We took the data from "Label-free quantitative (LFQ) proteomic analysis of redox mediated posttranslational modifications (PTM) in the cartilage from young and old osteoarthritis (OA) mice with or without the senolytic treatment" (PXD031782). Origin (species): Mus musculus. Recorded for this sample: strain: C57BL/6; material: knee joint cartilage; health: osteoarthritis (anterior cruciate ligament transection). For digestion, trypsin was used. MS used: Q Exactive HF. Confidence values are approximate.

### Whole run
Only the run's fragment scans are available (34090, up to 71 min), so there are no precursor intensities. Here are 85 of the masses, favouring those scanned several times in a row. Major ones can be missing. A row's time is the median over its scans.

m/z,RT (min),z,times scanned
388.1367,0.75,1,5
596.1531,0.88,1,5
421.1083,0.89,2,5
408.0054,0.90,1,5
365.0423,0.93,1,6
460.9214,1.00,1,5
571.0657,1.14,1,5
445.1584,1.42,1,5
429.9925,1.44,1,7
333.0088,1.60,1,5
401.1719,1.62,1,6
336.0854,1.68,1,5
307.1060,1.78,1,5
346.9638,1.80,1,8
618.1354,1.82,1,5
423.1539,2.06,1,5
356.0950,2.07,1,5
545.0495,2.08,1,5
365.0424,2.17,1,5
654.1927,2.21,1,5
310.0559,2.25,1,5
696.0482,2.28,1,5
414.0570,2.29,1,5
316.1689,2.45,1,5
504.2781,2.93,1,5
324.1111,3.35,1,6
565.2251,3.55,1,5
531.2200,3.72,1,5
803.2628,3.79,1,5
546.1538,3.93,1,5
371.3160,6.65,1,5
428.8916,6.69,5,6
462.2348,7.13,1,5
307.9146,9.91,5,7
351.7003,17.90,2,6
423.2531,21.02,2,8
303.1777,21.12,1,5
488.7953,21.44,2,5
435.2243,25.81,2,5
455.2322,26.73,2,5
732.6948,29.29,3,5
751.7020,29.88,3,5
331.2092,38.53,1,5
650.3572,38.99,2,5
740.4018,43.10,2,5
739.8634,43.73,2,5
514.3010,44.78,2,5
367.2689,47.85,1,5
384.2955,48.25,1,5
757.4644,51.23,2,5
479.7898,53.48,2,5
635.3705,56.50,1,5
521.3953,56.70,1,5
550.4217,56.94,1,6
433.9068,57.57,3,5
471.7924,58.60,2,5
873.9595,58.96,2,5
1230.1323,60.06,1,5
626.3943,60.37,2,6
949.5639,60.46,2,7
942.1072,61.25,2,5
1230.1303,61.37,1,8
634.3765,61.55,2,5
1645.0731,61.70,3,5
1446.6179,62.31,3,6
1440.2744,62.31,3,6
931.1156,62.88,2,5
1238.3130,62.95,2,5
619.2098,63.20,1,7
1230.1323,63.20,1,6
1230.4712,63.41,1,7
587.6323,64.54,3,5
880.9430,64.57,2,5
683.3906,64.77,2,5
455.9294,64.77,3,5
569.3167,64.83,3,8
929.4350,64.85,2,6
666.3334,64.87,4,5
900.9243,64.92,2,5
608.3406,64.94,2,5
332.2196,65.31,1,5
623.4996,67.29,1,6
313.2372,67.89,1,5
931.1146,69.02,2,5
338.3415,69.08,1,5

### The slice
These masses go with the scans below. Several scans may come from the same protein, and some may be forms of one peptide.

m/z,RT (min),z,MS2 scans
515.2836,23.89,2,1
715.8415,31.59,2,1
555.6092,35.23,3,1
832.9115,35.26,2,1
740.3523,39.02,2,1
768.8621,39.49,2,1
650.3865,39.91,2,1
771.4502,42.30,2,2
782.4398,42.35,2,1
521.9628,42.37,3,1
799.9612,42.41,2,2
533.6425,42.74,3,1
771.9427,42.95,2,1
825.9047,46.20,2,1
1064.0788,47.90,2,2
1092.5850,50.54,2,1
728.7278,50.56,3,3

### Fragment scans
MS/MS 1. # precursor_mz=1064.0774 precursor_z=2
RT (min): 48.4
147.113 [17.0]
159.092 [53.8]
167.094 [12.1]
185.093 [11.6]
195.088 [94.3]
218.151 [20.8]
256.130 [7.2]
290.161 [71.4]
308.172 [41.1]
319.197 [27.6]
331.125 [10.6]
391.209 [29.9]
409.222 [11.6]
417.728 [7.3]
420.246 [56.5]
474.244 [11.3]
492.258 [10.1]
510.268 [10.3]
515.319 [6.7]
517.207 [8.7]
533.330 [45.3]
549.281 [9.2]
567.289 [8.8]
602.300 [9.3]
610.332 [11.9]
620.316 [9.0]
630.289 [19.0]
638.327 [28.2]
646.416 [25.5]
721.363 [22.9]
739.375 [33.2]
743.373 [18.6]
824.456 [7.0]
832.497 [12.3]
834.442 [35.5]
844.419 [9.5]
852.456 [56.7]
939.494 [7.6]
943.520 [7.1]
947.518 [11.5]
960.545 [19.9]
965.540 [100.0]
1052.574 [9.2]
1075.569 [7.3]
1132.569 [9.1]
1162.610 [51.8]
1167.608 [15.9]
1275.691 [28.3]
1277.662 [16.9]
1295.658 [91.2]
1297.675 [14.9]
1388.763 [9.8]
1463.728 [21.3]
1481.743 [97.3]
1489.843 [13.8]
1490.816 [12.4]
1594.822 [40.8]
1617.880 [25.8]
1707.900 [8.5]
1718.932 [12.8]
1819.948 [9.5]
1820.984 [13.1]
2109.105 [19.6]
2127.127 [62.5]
Assigned peaks: y1 147.113, W immonium 159.092, a2 167.094, b2 195.088, y2 218.151, b3-H2O 290.161, b3 308.172, y3 319.197, int SDQ 331.125, b4-H2O 391.209, b4 409.222, y4 420.246, b5-H2O 492.258, b5 510.268, y5-H2O 515.319, int SDQW 517.207, y5 533.330, b6-H2O 549.281, b6 567.289, a7 610.332, b7-H2O 620.316, b7 638.327, y6 646.416, b8-H2O 721.363, b8 739.375, y7 832.497, b9-H2O 834.442, b9 852.456, y8-NH3 943.520, y8 960.545, b10 965.540, b11 1052.574, y9 1075.569, y10 1162.610, b12 1167.608, y11 1275.691, b13-H2O 1277.662, b13 1295.658, y12 1388.763, b14-H2O 1463.728, b14 1481.743, y13 1489.843, b15 1594.822, y15 1617.880, b16 1707.900, y16 1718.932
Proposed sequence: HGLTTGATLISDQWLLTTAK - 99%

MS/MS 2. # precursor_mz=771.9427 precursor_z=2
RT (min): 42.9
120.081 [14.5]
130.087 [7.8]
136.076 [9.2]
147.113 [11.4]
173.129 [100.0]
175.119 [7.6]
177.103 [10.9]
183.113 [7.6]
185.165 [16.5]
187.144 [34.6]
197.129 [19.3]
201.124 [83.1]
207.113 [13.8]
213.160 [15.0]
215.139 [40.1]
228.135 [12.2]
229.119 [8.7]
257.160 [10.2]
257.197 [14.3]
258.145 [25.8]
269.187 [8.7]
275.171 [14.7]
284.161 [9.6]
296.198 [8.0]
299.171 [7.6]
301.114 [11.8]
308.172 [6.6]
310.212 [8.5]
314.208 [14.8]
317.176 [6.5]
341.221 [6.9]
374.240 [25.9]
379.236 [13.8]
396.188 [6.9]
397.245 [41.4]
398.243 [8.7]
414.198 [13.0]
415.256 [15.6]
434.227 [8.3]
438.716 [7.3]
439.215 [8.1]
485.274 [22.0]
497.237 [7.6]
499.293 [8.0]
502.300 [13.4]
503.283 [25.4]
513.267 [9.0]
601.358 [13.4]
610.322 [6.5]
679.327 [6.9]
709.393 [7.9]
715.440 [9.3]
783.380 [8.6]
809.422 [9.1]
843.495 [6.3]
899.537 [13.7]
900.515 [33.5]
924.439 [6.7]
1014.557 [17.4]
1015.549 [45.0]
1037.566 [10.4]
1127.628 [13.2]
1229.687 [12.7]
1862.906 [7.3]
Assigned peaks: y1-NH3 130.087, y1 147.113, a2 173.129, b2-H2O 183.113, int LV-CO 185.165, int IT-CO 187.144, int IT-H2O 197.129, b2 201.124, int LV 213.160, int IT 215.139, int VQ 228.135, int LD 229.119, y2-H2O 257.160, y2-NH3 258.145, y2 275.171, b3-H2O 296.198, int GGAL 299.171, int DGGA 301.114, b3 314.208, int GALV 341.221, y3 374.240, b4-H2O 397.245, b4 415.256, y4-H2O 485.274, y4 503.283, y6 715.440, y8 843.495, y9 900.515, y10 1015.549, y12 1229.687
Proposed sequence: SIITLDGGALVQ[+0.9840]VQK - 65% / another sequence or form - 35%

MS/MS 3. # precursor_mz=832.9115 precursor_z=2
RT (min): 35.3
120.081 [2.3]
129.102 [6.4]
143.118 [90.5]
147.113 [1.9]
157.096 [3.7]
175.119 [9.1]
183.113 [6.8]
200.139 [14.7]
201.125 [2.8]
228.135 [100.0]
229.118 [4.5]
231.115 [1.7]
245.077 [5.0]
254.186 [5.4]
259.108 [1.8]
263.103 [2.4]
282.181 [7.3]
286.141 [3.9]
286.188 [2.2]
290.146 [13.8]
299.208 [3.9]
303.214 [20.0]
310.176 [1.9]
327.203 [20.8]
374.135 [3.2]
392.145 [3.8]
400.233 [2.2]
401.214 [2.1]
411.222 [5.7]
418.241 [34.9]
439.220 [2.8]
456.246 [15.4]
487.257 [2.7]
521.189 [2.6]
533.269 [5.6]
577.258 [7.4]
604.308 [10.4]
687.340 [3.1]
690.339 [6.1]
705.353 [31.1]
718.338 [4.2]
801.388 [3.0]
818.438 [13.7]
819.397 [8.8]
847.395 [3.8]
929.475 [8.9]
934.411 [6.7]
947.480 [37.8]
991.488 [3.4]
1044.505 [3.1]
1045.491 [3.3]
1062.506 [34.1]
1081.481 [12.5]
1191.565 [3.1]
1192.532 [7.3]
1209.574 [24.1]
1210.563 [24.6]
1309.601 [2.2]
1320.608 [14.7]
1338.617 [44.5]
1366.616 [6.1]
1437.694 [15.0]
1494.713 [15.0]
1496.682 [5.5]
Assigned peaks: F immonium 120.081, y1-H2O 129.102, a1 143.118, y1 147.113, int GV 157.096, a2 200.139, int VE-CO 201.125, b2 228.135, int VE 229.118, int DE 245.077, int FD 263.103, int GVE 286.141, y2-NH3 286.188, a3 299.208, y2 303.214, b3 327.203, int EFD-H2O 374.135, int EFD 392.145, y3-H2O 400.233, y3-NH3 401.214, y3 418.241, b4 456.246, int EFDE 521.189, y4 533.269, y5 604.308, y6-H2O 687.340, y6 705.353, b6 718.338, y7 818.438, y8-H2O 929.475, y8 947.480, y9-H2O 1044.505, y9 1062.506, y10-H2O 1191.565, y10 1209.574, y11-H2O 1320.608, y11 1338.617, y12 1437.694, y13 1494.713
Proposed sequence: [+57.0215]-LGVEFDEITADDRK - 90%

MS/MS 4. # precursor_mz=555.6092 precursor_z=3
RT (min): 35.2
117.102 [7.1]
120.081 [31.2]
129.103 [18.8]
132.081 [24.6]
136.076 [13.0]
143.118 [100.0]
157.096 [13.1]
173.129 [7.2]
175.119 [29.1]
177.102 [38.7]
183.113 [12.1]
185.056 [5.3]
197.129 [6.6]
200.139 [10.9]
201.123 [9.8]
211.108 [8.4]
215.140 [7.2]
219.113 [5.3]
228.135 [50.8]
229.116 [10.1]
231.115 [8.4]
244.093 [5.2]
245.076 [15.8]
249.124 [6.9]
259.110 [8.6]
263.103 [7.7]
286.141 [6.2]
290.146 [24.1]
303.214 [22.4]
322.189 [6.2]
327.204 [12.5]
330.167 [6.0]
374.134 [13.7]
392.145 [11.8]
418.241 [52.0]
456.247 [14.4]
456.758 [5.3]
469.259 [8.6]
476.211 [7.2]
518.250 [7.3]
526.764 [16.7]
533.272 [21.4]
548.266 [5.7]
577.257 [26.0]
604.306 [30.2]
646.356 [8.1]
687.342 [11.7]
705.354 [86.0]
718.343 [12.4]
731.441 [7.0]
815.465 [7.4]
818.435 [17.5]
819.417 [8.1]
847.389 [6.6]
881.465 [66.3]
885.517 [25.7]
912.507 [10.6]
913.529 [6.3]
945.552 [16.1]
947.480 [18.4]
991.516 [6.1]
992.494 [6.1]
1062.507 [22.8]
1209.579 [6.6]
The same neutral mass as scan 3, in a different charge state and at about the same time. Shared peaks include scan 3's y3, y4, y5, y6, y7, y8, y9 and y10.
Assigned peaks: F immonium 120.081, y1-H2O 129.103, a1 143.118, int GV 157.096, int IT-H2O 197.129, a2 200.139, int IT 215.140, b2 228.135, int DE 245.076, int FD 263.103, int GVE 286.141, y2 303.214, b3 327.204, int EFD-H2O 374.134, int EFD 392.145, y3 418.241, b4 456.247, y4 533.272, y5 604.306, y6-H2O 687.342, y6 705.354, b6 718.343, y7 818.435, b7 847.389, y8 947.480, y9 1062.507, y10 1209.579
Proposed sequence: [+57.0215]-LGVEFDEITADDRK - 75% / another sequence or form - 25%

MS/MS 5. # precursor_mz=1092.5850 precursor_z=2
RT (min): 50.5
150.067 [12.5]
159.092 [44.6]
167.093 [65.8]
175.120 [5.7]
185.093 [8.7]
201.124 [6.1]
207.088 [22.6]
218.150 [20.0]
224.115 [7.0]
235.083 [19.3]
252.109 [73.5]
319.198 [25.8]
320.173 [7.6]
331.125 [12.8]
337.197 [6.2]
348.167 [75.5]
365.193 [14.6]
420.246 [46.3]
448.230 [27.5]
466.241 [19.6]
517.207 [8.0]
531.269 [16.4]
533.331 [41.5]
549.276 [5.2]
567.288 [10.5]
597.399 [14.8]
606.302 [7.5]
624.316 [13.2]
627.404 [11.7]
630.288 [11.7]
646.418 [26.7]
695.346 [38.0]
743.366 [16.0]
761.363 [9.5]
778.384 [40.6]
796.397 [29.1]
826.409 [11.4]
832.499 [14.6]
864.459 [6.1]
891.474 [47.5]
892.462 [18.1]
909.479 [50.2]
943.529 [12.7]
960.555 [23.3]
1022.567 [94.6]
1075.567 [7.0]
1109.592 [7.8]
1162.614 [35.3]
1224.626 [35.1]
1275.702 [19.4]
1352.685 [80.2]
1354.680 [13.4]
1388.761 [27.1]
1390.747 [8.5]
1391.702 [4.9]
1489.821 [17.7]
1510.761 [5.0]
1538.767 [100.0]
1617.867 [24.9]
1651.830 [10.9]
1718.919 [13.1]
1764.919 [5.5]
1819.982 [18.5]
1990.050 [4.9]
Against scan 1, the neutral mass is about 57.02 Da heavier. Recurring here: scan 1's y8, y9, y10, y11, y12, y13, y15 and y16. Shifted by that mass: scan 1's b2 to 252.109, b3 to 365.193, b4 to 466.241, b5 to 567.288, b6 to 624.316.
Assigned peaks: W immonium 159.092, a1 167.093, y2-NH3 201.124, y2 218.150, a2 224.115, b2 252.109, y3 319.198, int SDQ 331.125, a3 337.197, b3 365.193, y4 420.246, b4-H2O 448.230, b4 466.241, int SDQW 517.207, y5 533.331, b5-H2O 549.276, b5 567.288, b6-H2O 606.302, b6 624.316, y6 646.418, b7 695.346, b14-NH3(2+) 761.363, b8-H2O 778.384, b8 796.397, y7 832.499, b9-H2O 891.474, b9 909.479, y8-NH3 943.529, y8 960.555, b10 1022.567, y9 1075.567, b11 1109.592, y10 1162.614, b12 1224.626, y11 1275.702, b13 1352.685, y12 1388.761, y13 1489.821, a14 1510.761, b14 1538.767, y15 1617.867, b15 1651.830, y16 1718.919, b16 1764.919, y17 1819.982, y19 1990.050
Proposed sequence: [+57.0215]-HGLTTGATLISDQWLLTTAK - 75% / H[+57.0215]GLTTGATLISDQWLLTTAK - 15%

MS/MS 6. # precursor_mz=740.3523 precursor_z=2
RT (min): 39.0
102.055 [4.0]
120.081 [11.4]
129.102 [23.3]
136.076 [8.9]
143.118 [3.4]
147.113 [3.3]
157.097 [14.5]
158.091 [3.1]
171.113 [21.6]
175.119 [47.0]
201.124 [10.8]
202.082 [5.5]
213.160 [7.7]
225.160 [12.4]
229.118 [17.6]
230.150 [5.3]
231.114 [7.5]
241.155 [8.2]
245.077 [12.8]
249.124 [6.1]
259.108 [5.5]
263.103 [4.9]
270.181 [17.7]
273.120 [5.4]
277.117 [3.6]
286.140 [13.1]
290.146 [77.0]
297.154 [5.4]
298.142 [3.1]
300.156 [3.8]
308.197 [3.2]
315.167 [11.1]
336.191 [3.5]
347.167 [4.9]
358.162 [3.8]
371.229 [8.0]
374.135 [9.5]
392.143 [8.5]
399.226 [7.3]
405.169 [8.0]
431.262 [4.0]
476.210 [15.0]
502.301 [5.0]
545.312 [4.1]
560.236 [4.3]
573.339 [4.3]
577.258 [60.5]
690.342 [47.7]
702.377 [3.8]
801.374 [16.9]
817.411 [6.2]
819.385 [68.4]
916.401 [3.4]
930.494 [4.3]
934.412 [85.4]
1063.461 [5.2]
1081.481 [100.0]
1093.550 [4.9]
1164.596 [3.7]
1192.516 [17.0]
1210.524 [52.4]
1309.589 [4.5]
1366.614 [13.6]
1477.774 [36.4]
Assigned peaks: E immonium 102.055, F immonium 120.081, int GV-CO 129.102, a2 143.118, int GV 157.097, y1-NH3 158.091, b2 171.113, y1 175.119, int VE-CO 201.124, int VE 229.118, int DE 245.077, int EF-CO 249.124, int EF-H2O 259.108, int FD 263.103, b3 270.181, y2-NH3 273.120, int EF 277.117, int GVE 286.140, y2 290.146, int DEI 358.162, a4 371.229, int EFD-H2O 374.135, int EFD 392.143, b4 399.226, y3 405.169, y4 476.210, y5-NH3 560.236, y5 577.258, y6 690.342, y7-H2O 801.374, y7 819.385, y8-H2O 916.401, y8 934.412, y9-H2O 1063.461, y9 1081.481, y10-H2O 1192.516, y10 1210.524, y11 1309.589, y12 1366.614
Proposed sequence: LGVEFDEITADDR - 99%

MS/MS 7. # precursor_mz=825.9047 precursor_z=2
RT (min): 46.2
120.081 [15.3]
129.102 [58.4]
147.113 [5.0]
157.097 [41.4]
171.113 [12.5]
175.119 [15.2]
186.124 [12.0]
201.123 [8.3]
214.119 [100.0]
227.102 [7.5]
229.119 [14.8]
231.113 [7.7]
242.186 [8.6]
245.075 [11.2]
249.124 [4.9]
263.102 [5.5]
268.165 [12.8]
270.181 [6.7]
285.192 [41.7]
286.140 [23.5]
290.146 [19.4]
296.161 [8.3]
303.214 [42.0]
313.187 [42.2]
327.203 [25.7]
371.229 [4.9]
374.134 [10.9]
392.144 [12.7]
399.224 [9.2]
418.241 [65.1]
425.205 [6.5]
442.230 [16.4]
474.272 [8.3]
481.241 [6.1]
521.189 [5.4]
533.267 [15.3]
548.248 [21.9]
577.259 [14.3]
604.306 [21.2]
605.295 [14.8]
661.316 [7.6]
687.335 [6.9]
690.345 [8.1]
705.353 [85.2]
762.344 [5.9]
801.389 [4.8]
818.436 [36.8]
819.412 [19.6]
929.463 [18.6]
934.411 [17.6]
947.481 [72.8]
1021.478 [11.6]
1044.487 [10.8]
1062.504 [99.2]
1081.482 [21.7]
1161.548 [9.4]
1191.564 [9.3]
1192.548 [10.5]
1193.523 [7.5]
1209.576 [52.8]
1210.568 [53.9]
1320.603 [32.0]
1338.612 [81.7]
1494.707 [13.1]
Relative to scan 3, the neutral mass is about 14.01 Da lighter. Shared peaks include that scan's y5, y6, y7, y8, y9, y10, y11 and y13. Moved by the same mass: scan 3's b2 to 214.119, b3 to 313.187, b4 to 442.230.
Assigned peaks: F immonium 120.081, a1 129.102, y1 147.113, b1 157.097, a2 186.124, int VE-CO 201.123, b2 214.119, int VE 229.119, int DE 245.075, int FD 263.102, a3 285.192, int GVE 286.140, y2 303.214, b3 313.187, int EFD-H2O 374.134, int EFD 392.144, y3 418.241, b4 442.230, int EFDE 521.189, y4 533.267, y5 604.306, y10(2+) 605.295, y6 705.353, y7 818.436, y8-H2O 929.463, y8 947.481, y9-H2O 1044.487, y9 1062.504, y10-H2O 1191.564, y10-NH3 1192.548, y10 1209.576, y11-H2O 1320.603, y11 1338.612, y13 1494.707
Proposed sequence: [+43.0058]-LGVEFDEITADDRK - 90%

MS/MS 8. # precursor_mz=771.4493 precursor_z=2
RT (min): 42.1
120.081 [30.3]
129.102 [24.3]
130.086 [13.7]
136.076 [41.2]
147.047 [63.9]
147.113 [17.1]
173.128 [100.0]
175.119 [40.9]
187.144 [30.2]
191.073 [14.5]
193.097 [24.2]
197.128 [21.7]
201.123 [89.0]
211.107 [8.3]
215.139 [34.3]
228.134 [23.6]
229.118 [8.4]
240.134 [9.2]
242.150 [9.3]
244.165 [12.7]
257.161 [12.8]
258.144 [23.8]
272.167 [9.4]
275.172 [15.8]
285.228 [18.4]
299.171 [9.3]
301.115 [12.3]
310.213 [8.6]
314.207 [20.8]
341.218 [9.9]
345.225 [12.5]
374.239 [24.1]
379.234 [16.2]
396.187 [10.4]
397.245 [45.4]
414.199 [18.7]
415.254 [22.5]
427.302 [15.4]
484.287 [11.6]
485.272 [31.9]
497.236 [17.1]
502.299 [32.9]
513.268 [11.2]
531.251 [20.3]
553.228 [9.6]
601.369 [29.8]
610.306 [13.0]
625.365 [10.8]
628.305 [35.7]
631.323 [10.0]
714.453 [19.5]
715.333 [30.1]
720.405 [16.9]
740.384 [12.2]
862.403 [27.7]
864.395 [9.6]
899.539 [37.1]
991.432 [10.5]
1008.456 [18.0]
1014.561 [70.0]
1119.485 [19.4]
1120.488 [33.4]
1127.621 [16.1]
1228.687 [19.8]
Assigned peaks: y1-H2O 129.102, y1-NH3 130.086, y1 147.113, a2 173.128, int IT-CO 187.144, int IT-H2O 197.128, b2 201.123, int IT 215.139, int VQ 228.134, int LD 229.118, int GAL 242.150, y2-H2O 257.161, y2-NH3 258.144, y2 275.172, int GGAL 299.171, int DGGA 301.115, b3 314.207, int LVQ 341.218, y3 374.239, b4-H2O 397.245, b4 415.254, y4-H2O 484.287, y4-NH3 485.272, y4 502.299, y5 601.369, b6-H2O 625.365, y6 714.453, y9 899.539, y10 1014.561, y12 1228.687
Proposed sequence: SIITLDGGALVQVQK - 99%

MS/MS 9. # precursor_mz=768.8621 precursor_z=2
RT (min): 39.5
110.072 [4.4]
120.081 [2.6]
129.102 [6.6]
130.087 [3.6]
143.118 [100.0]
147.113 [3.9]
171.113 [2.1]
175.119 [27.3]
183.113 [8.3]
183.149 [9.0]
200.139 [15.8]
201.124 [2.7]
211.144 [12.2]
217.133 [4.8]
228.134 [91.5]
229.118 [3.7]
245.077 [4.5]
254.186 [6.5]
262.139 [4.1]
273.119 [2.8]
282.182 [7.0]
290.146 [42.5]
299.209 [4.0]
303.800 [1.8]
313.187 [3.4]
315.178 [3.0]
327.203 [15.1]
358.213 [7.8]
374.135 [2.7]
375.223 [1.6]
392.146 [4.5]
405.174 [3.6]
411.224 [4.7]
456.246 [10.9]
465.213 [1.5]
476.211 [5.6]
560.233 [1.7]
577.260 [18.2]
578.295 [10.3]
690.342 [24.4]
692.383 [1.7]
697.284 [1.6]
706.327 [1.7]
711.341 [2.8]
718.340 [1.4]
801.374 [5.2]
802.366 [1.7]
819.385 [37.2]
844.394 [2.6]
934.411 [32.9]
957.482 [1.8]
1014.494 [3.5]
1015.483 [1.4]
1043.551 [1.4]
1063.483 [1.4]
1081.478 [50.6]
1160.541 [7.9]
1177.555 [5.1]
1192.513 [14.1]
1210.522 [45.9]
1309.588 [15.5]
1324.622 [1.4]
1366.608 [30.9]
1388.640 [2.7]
Relative to scan 6, this peptide measures about 57.02 Da heavier. Shared peaks include that scan's y5, y6, y7, y8, y9, y10, y11 and y12. Shifted by that mass: that scan's b2 to 228.134, b3 to 327.203, b4 to 456.246.
Assigned peaks: F immonium 120.081, a1 143.118, b1 171.113, y1 175.119, a2 200.139, int VE-CO 201.124, b2 228.134, int VE 229.118, int DE 245.077, y2-NH3 273.119, y2 290.146, a3 299.209, b3 327.203, int EFD-H2O 374.135, int EFD 392.146, y3 405.174, b4 456.246, y4 476.211, y5-NH3 560.233, y5 577.260, y6 690.342, b6 718.340, y7-H2O 801.374, y7 819.385, y8 934.411, y9 1081.478, y10-H2O 1192.513, y10 1210.522, y11 1309.588, y12 1366.608
Proposed sequence: [+57.0215]-LGVEFDEITADDR - 90%

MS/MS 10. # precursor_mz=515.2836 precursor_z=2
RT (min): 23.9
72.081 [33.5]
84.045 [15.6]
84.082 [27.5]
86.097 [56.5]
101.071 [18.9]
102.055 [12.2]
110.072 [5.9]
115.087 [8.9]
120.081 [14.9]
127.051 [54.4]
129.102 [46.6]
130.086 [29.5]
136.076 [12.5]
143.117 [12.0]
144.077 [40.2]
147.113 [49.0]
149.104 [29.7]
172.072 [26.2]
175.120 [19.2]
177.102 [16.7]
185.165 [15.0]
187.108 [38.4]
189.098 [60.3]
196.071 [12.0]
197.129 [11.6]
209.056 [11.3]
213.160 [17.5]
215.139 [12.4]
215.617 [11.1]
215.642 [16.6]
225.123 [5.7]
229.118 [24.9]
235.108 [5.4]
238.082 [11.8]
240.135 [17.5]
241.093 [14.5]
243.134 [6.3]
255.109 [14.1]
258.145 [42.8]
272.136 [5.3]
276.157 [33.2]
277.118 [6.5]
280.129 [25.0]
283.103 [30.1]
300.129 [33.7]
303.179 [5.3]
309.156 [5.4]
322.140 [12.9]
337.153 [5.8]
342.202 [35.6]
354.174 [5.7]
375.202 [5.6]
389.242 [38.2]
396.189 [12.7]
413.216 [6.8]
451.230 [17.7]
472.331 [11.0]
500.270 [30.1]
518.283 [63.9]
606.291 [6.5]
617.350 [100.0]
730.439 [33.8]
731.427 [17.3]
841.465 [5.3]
Assigned peaks: V immonium 72.081, E-H2O immonium 84.045, K-NH3 immonium 84.082, L/I immonium 86.097, Q immonium 101.071, E immonium 102.055, y1-H2O 129.102, y1-NH3 130.086, a1 144.077, y1 147.113, b1 172.072, int LV-CO 185.165, int LV 213.160, int EI-CO 215.139, int EI-H2O 225.123, int VE 229.118, int EI 243.134, y2-H2O 258.145, a2 272.136, y2 276.157, b2-NH3 283.103, b2 300.129, int LVE 342.202, y3 389.242, b3-NH3 396.189, b3 413.216, y4-H2O 500.270, y4 518.283, y5 617.350, y6 730.439, y7-NH3 841.465
Proposed sequence: [+57.0215]-NQLVEIEK - 85% / another sequence or form - 15%

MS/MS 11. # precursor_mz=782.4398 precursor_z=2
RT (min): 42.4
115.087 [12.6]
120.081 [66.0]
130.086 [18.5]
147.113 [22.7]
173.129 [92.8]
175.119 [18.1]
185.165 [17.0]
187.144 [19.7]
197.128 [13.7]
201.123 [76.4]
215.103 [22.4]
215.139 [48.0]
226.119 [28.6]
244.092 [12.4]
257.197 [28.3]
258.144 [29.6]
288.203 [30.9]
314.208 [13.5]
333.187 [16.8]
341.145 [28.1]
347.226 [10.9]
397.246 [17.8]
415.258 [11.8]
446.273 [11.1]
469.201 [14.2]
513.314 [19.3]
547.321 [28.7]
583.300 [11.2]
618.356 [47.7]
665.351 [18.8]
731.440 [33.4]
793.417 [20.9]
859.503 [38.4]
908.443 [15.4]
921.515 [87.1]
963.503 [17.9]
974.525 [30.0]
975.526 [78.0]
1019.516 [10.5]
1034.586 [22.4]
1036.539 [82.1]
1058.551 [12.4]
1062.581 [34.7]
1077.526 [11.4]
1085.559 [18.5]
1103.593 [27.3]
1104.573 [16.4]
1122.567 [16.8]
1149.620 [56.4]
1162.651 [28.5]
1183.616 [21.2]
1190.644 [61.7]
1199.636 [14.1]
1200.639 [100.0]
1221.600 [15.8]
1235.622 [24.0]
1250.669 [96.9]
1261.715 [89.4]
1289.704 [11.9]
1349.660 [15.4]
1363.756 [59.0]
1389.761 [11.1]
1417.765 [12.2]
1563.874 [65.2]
Compared with scan 8, the neutral mass is about 21.98 Da heavier. Shared peaks include scan 8's b2, b3, b4 and y1. Moved by the same mass: scan 8's y10 to 1036.539, y12 to 1250.669.
Assigned peaks: y1-NH3 130.086, y1 147.113, a2 173.129, b2 201.123, y2-NH3 258.144, b3 314.208, b4-H2O 397.246, b4 415.258, b6 665.351, b10 963.503, y10-NH3 1019.516, a11 1034.586, y10 1036.539, b11 1062.581, y11 1149.620, a12 1162.651, b12 1190.644, y12 1250.669, a13 1261.715, b13 1289.704, y13 1363.756, b14 1417.765, precursor 1563.874
Proposed sequence: SIITLDGGALVQVQK + a sodium ion in place of a proton (+21.982 Da) (site open) - 90%

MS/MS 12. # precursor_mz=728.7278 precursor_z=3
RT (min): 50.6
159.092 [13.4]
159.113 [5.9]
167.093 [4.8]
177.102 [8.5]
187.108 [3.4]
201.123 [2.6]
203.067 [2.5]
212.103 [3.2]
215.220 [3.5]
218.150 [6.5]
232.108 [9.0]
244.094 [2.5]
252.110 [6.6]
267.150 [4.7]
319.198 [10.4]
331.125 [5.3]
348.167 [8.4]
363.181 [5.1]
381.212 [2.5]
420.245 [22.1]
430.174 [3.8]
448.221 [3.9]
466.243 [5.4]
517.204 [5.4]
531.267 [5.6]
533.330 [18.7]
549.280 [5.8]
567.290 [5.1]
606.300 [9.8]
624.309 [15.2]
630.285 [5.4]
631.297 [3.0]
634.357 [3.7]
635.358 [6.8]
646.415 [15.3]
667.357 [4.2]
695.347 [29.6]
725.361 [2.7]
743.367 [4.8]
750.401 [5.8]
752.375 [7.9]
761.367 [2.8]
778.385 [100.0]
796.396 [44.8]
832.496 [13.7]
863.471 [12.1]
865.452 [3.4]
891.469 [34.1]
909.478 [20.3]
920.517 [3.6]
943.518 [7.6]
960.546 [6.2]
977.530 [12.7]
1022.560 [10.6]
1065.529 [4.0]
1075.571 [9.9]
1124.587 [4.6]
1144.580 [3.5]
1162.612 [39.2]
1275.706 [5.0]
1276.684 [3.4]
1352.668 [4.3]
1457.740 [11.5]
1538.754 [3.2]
Compared with scan 1, this peptide measures about 57.02 Da heavier. Recurring here: scan 1's y4, y5, y6, y7, y8, y9, y10 and y11. Moved by the same mass: that scan's b2 to 252.110, b4 to 466.243, b5 to 567.290, b6 to 624.309, b7 to 695.347.
Assigned peaks: W immonium 159.092, a1 167.093, y2-NH3 201.123, int SD 203.067, y2 218.150, int DQ 244.094, b2 252.110, y3 319.198, int SDQ 331.125, y4 420.245, int DQW 430.174, b4 466.243, int SDQW 517.204, y5 533.330, b5-H2O 549.280, b5 567.290, b6-H2O 606.300, b6 624.309, y6 646.415, a7 667.357, b7 695.347, b14-NH3(2+) 761.367, b8-H2O 778.385, b8 796.396, y7 832.496, b9-H2O 891.469, b9 909.478, y8-NH3 943.518, y8 960.546, b10 1022.560, y9 1075.571, y10 1162.612, y11 1275.706, b13 1352.668, b14 1538.754
Proposed sequence: [+57.0215]-HGLTTGATLISDQWLLTTAK - 50% / H[+57.0215]GLTTGATLISDQWLLTTAK - 20% / another sequence or form - 30%

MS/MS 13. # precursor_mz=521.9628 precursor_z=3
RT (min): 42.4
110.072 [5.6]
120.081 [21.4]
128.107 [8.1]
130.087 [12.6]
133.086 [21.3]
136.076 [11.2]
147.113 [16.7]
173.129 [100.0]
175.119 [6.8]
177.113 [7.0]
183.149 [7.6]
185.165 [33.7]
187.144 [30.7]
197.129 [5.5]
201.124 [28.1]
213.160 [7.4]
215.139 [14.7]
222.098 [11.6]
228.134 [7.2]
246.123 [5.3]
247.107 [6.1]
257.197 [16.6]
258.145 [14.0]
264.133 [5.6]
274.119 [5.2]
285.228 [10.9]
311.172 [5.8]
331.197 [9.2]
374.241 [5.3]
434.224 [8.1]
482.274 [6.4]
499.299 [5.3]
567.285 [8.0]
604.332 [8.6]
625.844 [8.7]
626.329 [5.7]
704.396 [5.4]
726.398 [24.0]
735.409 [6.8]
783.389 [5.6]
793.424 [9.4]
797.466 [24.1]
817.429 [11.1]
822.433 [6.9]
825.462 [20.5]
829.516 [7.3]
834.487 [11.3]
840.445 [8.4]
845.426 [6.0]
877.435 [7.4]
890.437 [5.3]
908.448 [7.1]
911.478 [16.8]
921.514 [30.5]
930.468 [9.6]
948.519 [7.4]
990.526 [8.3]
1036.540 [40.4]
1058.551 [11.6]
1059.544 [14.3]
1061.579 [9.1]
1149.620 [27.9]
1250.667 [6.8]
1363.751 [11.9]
Assigned peaks: y1-NH3 130.087, y1 147.113, a2 173.129, b2 201.124, y2-NH3 258.145, y3 374.241, y12(2+) 625.844, y10 1036.540, y11 1149.620, y12 1250.667, y13 1363.751
Proposed sequence: SIITLDGGALVQVQK + a sodium ion in place of a proton (+21.982 Da) (site open) - 40% / another sequence or form - 60%

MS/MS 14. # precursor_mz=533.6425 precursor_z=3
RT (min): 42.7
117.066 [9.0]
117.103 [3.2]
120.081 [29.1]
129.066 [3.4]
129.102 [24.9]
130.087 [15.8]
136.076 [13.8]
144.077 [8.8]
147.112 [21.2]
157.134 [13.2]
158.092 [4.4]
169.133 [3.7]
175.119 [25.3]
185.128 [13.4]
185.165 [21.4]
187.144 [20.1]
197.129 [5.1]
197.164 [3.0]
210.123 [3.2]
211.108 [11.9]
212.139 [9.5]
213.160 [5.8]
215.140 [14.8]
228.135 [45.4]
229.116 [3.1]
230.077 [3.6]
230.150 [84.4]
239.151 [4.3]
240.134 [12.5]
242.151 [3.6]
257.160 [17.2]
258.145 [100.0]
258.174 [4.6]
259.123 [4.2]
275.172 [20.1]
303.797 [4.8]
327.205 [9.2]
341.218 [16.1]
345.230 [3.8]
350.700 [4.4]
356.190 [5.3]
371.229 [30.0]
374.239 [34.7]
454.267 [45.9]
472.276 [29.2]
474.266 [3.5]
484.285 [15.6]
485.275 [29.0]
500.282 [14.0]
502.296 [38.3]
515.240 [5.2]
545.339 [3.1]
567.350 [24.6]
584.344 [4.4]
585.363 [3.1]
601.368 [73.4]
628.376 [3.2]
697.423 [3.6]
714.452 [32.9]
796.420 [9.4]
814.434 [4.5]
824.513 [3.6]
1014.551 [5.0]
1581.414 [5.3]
Against scan 8, this peptide measures about 57.02 Da heavier. Recurring here: that scan's y1, y2, y3, y4, y5, y6 and y10. Shifted by that mass: that scan's b2 to 258.145, b3 to 371.229, b4 to 472.276.
Assigned peaks: a1 117.066, int GA 129.066, y1-H2O 129.102, y1-NH3 130.087, y1 147.112, int AL-CO 157.134, int AL 185.128, int LV-CO 185.165, int IT-CO 187.144, int IT-H2O 197.129, int LV 213.160, int IT 215.140, int VQ 228.135, int LD 229.116, int DGG 230.077, a2 230.150, b2-H2O 240.134, int GAL 242.151, y2-H2O 257.160, b2 258.145, y2 275.172, int VQV 327.205, int LVQ 341.218, int QVQ 356.190, b3 371.229, y3 374.239, b4-H2O 454.267, b4 472.276, y4-H2O 484.285, y4-NH3 485.275, y4 502.296, b5-H2O 567.350, y5-NH3 584.344, b5 585.363, y5 601.368, y6-NH3 697.423, y6 714.452, b8-H2O 796.420, b8 814.434, y10 1014.551
Proposed sequence: [+57.0215]-SIITLDGGALVQVQK - 75% / another sequence or form - 25%

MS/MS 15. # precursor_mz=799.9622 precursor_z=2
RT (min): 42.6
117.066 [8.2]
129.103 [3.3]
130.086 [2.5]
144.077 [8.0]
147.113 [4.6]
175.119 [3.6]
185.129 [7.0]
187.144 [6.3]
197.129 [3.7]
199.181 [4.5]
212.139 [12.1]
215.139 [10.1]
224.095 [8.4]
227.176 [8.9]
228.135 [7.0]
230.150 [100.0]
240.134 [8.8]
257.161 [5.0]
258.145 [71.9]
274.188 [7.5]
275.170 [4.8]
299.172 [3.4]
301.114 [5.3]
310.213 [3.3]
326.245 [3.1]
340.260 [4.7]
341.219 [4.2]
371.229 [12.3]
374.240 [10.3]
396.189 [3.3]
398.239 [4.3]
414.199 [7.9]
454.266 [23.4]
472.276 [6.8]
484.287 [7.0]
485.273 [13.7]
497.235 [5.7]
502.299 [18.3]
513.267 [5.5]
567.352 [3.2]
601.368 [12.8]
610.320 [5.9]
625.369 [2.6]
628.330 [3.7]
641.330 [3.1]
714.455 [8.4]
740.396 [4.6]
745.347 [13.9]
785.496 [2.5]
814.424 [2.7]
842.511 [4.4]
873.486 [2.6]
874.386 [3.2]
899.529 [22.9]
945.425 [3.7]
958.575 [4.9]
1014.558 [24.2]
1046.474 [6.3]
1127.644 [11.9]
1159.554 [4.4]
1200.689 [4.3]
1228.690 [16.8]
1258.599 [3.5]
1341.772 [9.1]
Against scan 8, this peptide measures about 57.03 Da heavier. Recurring here: scan 8's y2, y3, y4, y5, y6, y9, y10 and y12. Moved by the same mass: scan 8's b2 to 258.145, b3 to 371.229, b4 to 472.276.
Assigned peaks: a1 117.066, y1-H2O 129.103, y1-NH3 130.086, y1 147.113, int AL 185.129, int IT-CO 187.144, int IT-H2O 197.129, int II-CO 199.181, int IT 215.139, int II 227.176, int VQ 228.135, a2 230.150, b2-H2O 240.134, y2-H2O 257.161, b2 258.145, y2 275.170, int GGAL 299.172, int DGGA 301.114, int LVQ 341.219, b3 371.229, y3 374.240, b4-H2O 454.266, b4 472.276, y4-H2O 484.287, y4-NH3 485.273, y4 502.299, b5-H2O 567.352, y5 601.368, y6 714.455, b8 814.424, y8 842.511, y9 899.529, y10 1014.558, y11 1127.644, y12 1228.690, y13 1341.772
Proposed sequence: [+57.0215]-SIITLDGGALVQVQK - 70% / another sequence or form - 30%

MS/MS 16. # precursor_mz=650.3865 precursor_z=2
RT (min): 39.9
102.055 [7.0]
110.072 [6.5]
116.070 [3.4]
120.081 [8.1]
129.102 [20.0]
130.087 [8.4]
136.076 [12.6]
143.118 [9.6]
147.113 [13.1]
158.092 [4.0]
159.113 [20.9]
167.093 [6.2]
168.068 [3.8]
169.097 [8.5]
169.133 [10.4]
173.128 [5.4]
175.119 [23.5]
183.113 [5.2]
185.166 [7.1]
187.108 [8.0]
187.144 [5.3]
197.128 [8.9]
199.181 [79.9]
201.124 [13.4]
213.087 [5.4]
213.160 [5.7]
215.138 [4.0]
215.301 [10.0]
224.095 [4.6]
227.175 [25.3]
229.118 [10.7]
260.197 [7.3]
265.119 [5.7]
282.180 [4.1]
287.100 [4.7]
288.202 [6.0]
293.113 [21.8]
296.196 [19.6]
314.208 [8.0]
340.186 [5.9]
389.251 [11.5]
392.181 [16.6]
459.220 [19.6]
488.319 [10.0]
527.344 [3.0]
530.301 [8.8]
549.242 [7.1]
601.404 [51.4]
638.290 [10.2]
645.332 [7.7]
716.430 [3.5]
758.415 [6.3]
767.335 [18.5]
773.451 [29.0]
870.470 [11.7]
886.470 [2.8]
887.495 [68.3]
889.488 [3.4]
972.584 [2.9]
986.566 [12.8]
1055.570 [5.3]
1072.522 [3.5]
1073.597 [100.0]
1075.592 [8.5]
Assigned peaks: y1-NH3 158.092, int SV-CO 159.113, int SV-H2O 169.097, int IS-CO 173.128, y1 175.119, int IS-H2O 183.113, int LV-CO 185.166, int SV 187.108, int TI-CO 187.144, int TI-H2O 197.128, a2 199.181, int IS 201.124, int LV 213.160, int TI 215.138, b2 227.175, int DL 229.118, int NGD 287.100, y2 288.202, b3-H2O 296.196, b3 314.208, y3 389.251, y4 488.319, y5 601.404, y6 716.430, y7 773.451, y8-NH3 870.470, y8 887.495, y9 986.566, y10 1073.597
Proposed sequence: IISVNGDLVTIR - 99%

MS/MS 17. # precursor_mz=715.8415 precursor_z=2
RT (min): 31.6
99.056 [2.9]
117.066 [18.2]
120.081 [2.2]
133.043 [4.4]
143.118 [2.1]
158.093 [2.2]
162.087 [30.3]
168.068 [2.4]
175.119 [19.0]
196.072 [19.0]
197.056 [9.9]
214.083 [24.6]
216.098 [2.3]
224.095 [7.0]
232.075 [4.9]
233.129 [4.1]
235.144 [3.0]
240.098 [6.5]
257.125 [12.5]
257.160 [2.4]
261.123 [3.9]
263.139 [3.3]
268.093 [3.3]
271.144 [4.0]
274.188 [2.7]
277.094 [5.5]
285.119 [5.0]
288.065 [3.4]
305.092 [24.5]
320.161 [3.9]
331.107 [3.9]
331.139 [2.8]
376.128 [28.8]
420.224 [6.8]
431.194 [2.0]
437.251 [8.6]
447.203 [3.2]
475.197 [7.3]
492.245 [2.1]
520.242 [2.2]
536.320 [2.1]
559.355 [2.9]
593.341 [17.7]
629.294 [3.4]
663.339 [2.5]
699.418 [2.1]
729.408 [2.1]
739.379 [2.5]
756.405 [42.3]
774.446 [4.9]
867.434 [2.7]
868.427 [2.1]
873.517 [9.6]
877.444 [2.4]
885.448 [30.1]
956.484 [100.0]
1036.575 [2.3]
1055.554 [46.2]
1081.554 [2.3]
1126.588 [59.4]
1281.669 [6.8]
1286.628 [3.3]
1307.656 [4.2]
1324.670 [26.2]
Assigned peaks: a1 117.066, C(cam) immonium 133.043, y1-NH3 158.093, y1 175.119, int C[+57.0215]A 232.075, int VY-CO 235.144, y2-NH3 257.160, int VY 263.139, y2 274.188, a2 277.094, b2 305.092, int YGV 320.161, b3 376.128, y3-NH3 420.224, y3 437.251, a4 447.203, b4 475.197, y4 536.320, y5 593.341, y6-NH3 739.379, y6 756.405, y7-H2O 867.434, y7-NH3 868.427, y7 885.448, y8 956.484, y9 1055.554, y10 1126.588, y11 1286.628
Proposed sequence: [+57.0215]-SC[+57.0215]AVAEYGVYVR - 85% / another sequence or form - 15%

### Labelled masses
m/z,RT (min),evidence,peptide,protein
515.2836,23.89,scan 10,[+57.0215]-NQLVEIEK,Hp
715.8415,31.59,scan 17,[+57.0215]-SC[+57.0215]AVAEYGVYVR,Hp
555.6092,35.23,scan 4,[+57.0215]-LGVEFDEITADDRK (uncertain),"Fabp4, if the peptide is right"
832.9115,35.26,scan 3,[+57.0215]-LGVEFDEITADDRK,Fabp4
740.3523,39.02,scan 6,LGVEFDEITADDR,Fabp4
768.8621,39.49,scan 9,[+57.0215]-LGVEFDEITADDR,Fabp4
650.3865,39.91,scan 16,IISVNGDLVTIR,Fabp4
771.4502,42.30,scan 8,SIITLDGGALVQVQK,Fabp4
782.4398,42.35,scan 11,"SIITLDGGALVQVQK plus a sodium ion in place of a proton (+21.982 Da), site not determined",Fabp4
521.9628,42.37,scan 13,SIITLDGGALVQVQK + a sodium ion in place of a proton (+21.982 Da) (site open) (only a guess),"Fabp4, if the peptide is right"
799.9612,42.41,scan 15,[+57.0215]-SIITLDGGALVQVQK (uncertain),"Fabp4, if the peptide is right"
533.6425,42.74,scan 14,[+57.0215]-SIITLDGGALVQVQK (uncertain),"Fabp4, if the peptide is right"
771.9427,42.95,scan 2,SIITLDGGALVQ[+0.9840]VQK (uncertain),"Fabp4, if the peptide is right"
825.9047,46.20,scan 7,[+43.0058]-LGVEFDEITADDRK,Fabp4
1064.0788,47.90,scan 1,HGLTTGATLISDQWLLTTAK,Hp
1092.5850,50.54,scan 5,[+57.0215]-HGLTTGATLISDQWLLTTAK (site uncertain),Hp
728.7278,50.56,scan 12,[+57.0215]-HGLTTGATLISDQWLLTTAK (uncertain),"Hp, if the peptide is right"

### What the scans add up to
- Scans 1, 5, 10 and 17: 3 peptides of Haptoglobin (Hp, Q61646). These scans cover residues 124-143, 169-176 and 321-332 of its 347 residues. Scan 12 may belong here too.
- Scans 3, 6, 7, 8, 9, 11 and 16: 4 peptides of Fatty acid-binding protein, adipocyte (Fabp4, P04117). These scans cover residues 42-53, 67-80 and 83-97 of its 132 residues. Scans 2, 4, 13, 14 and 15 may belong here too.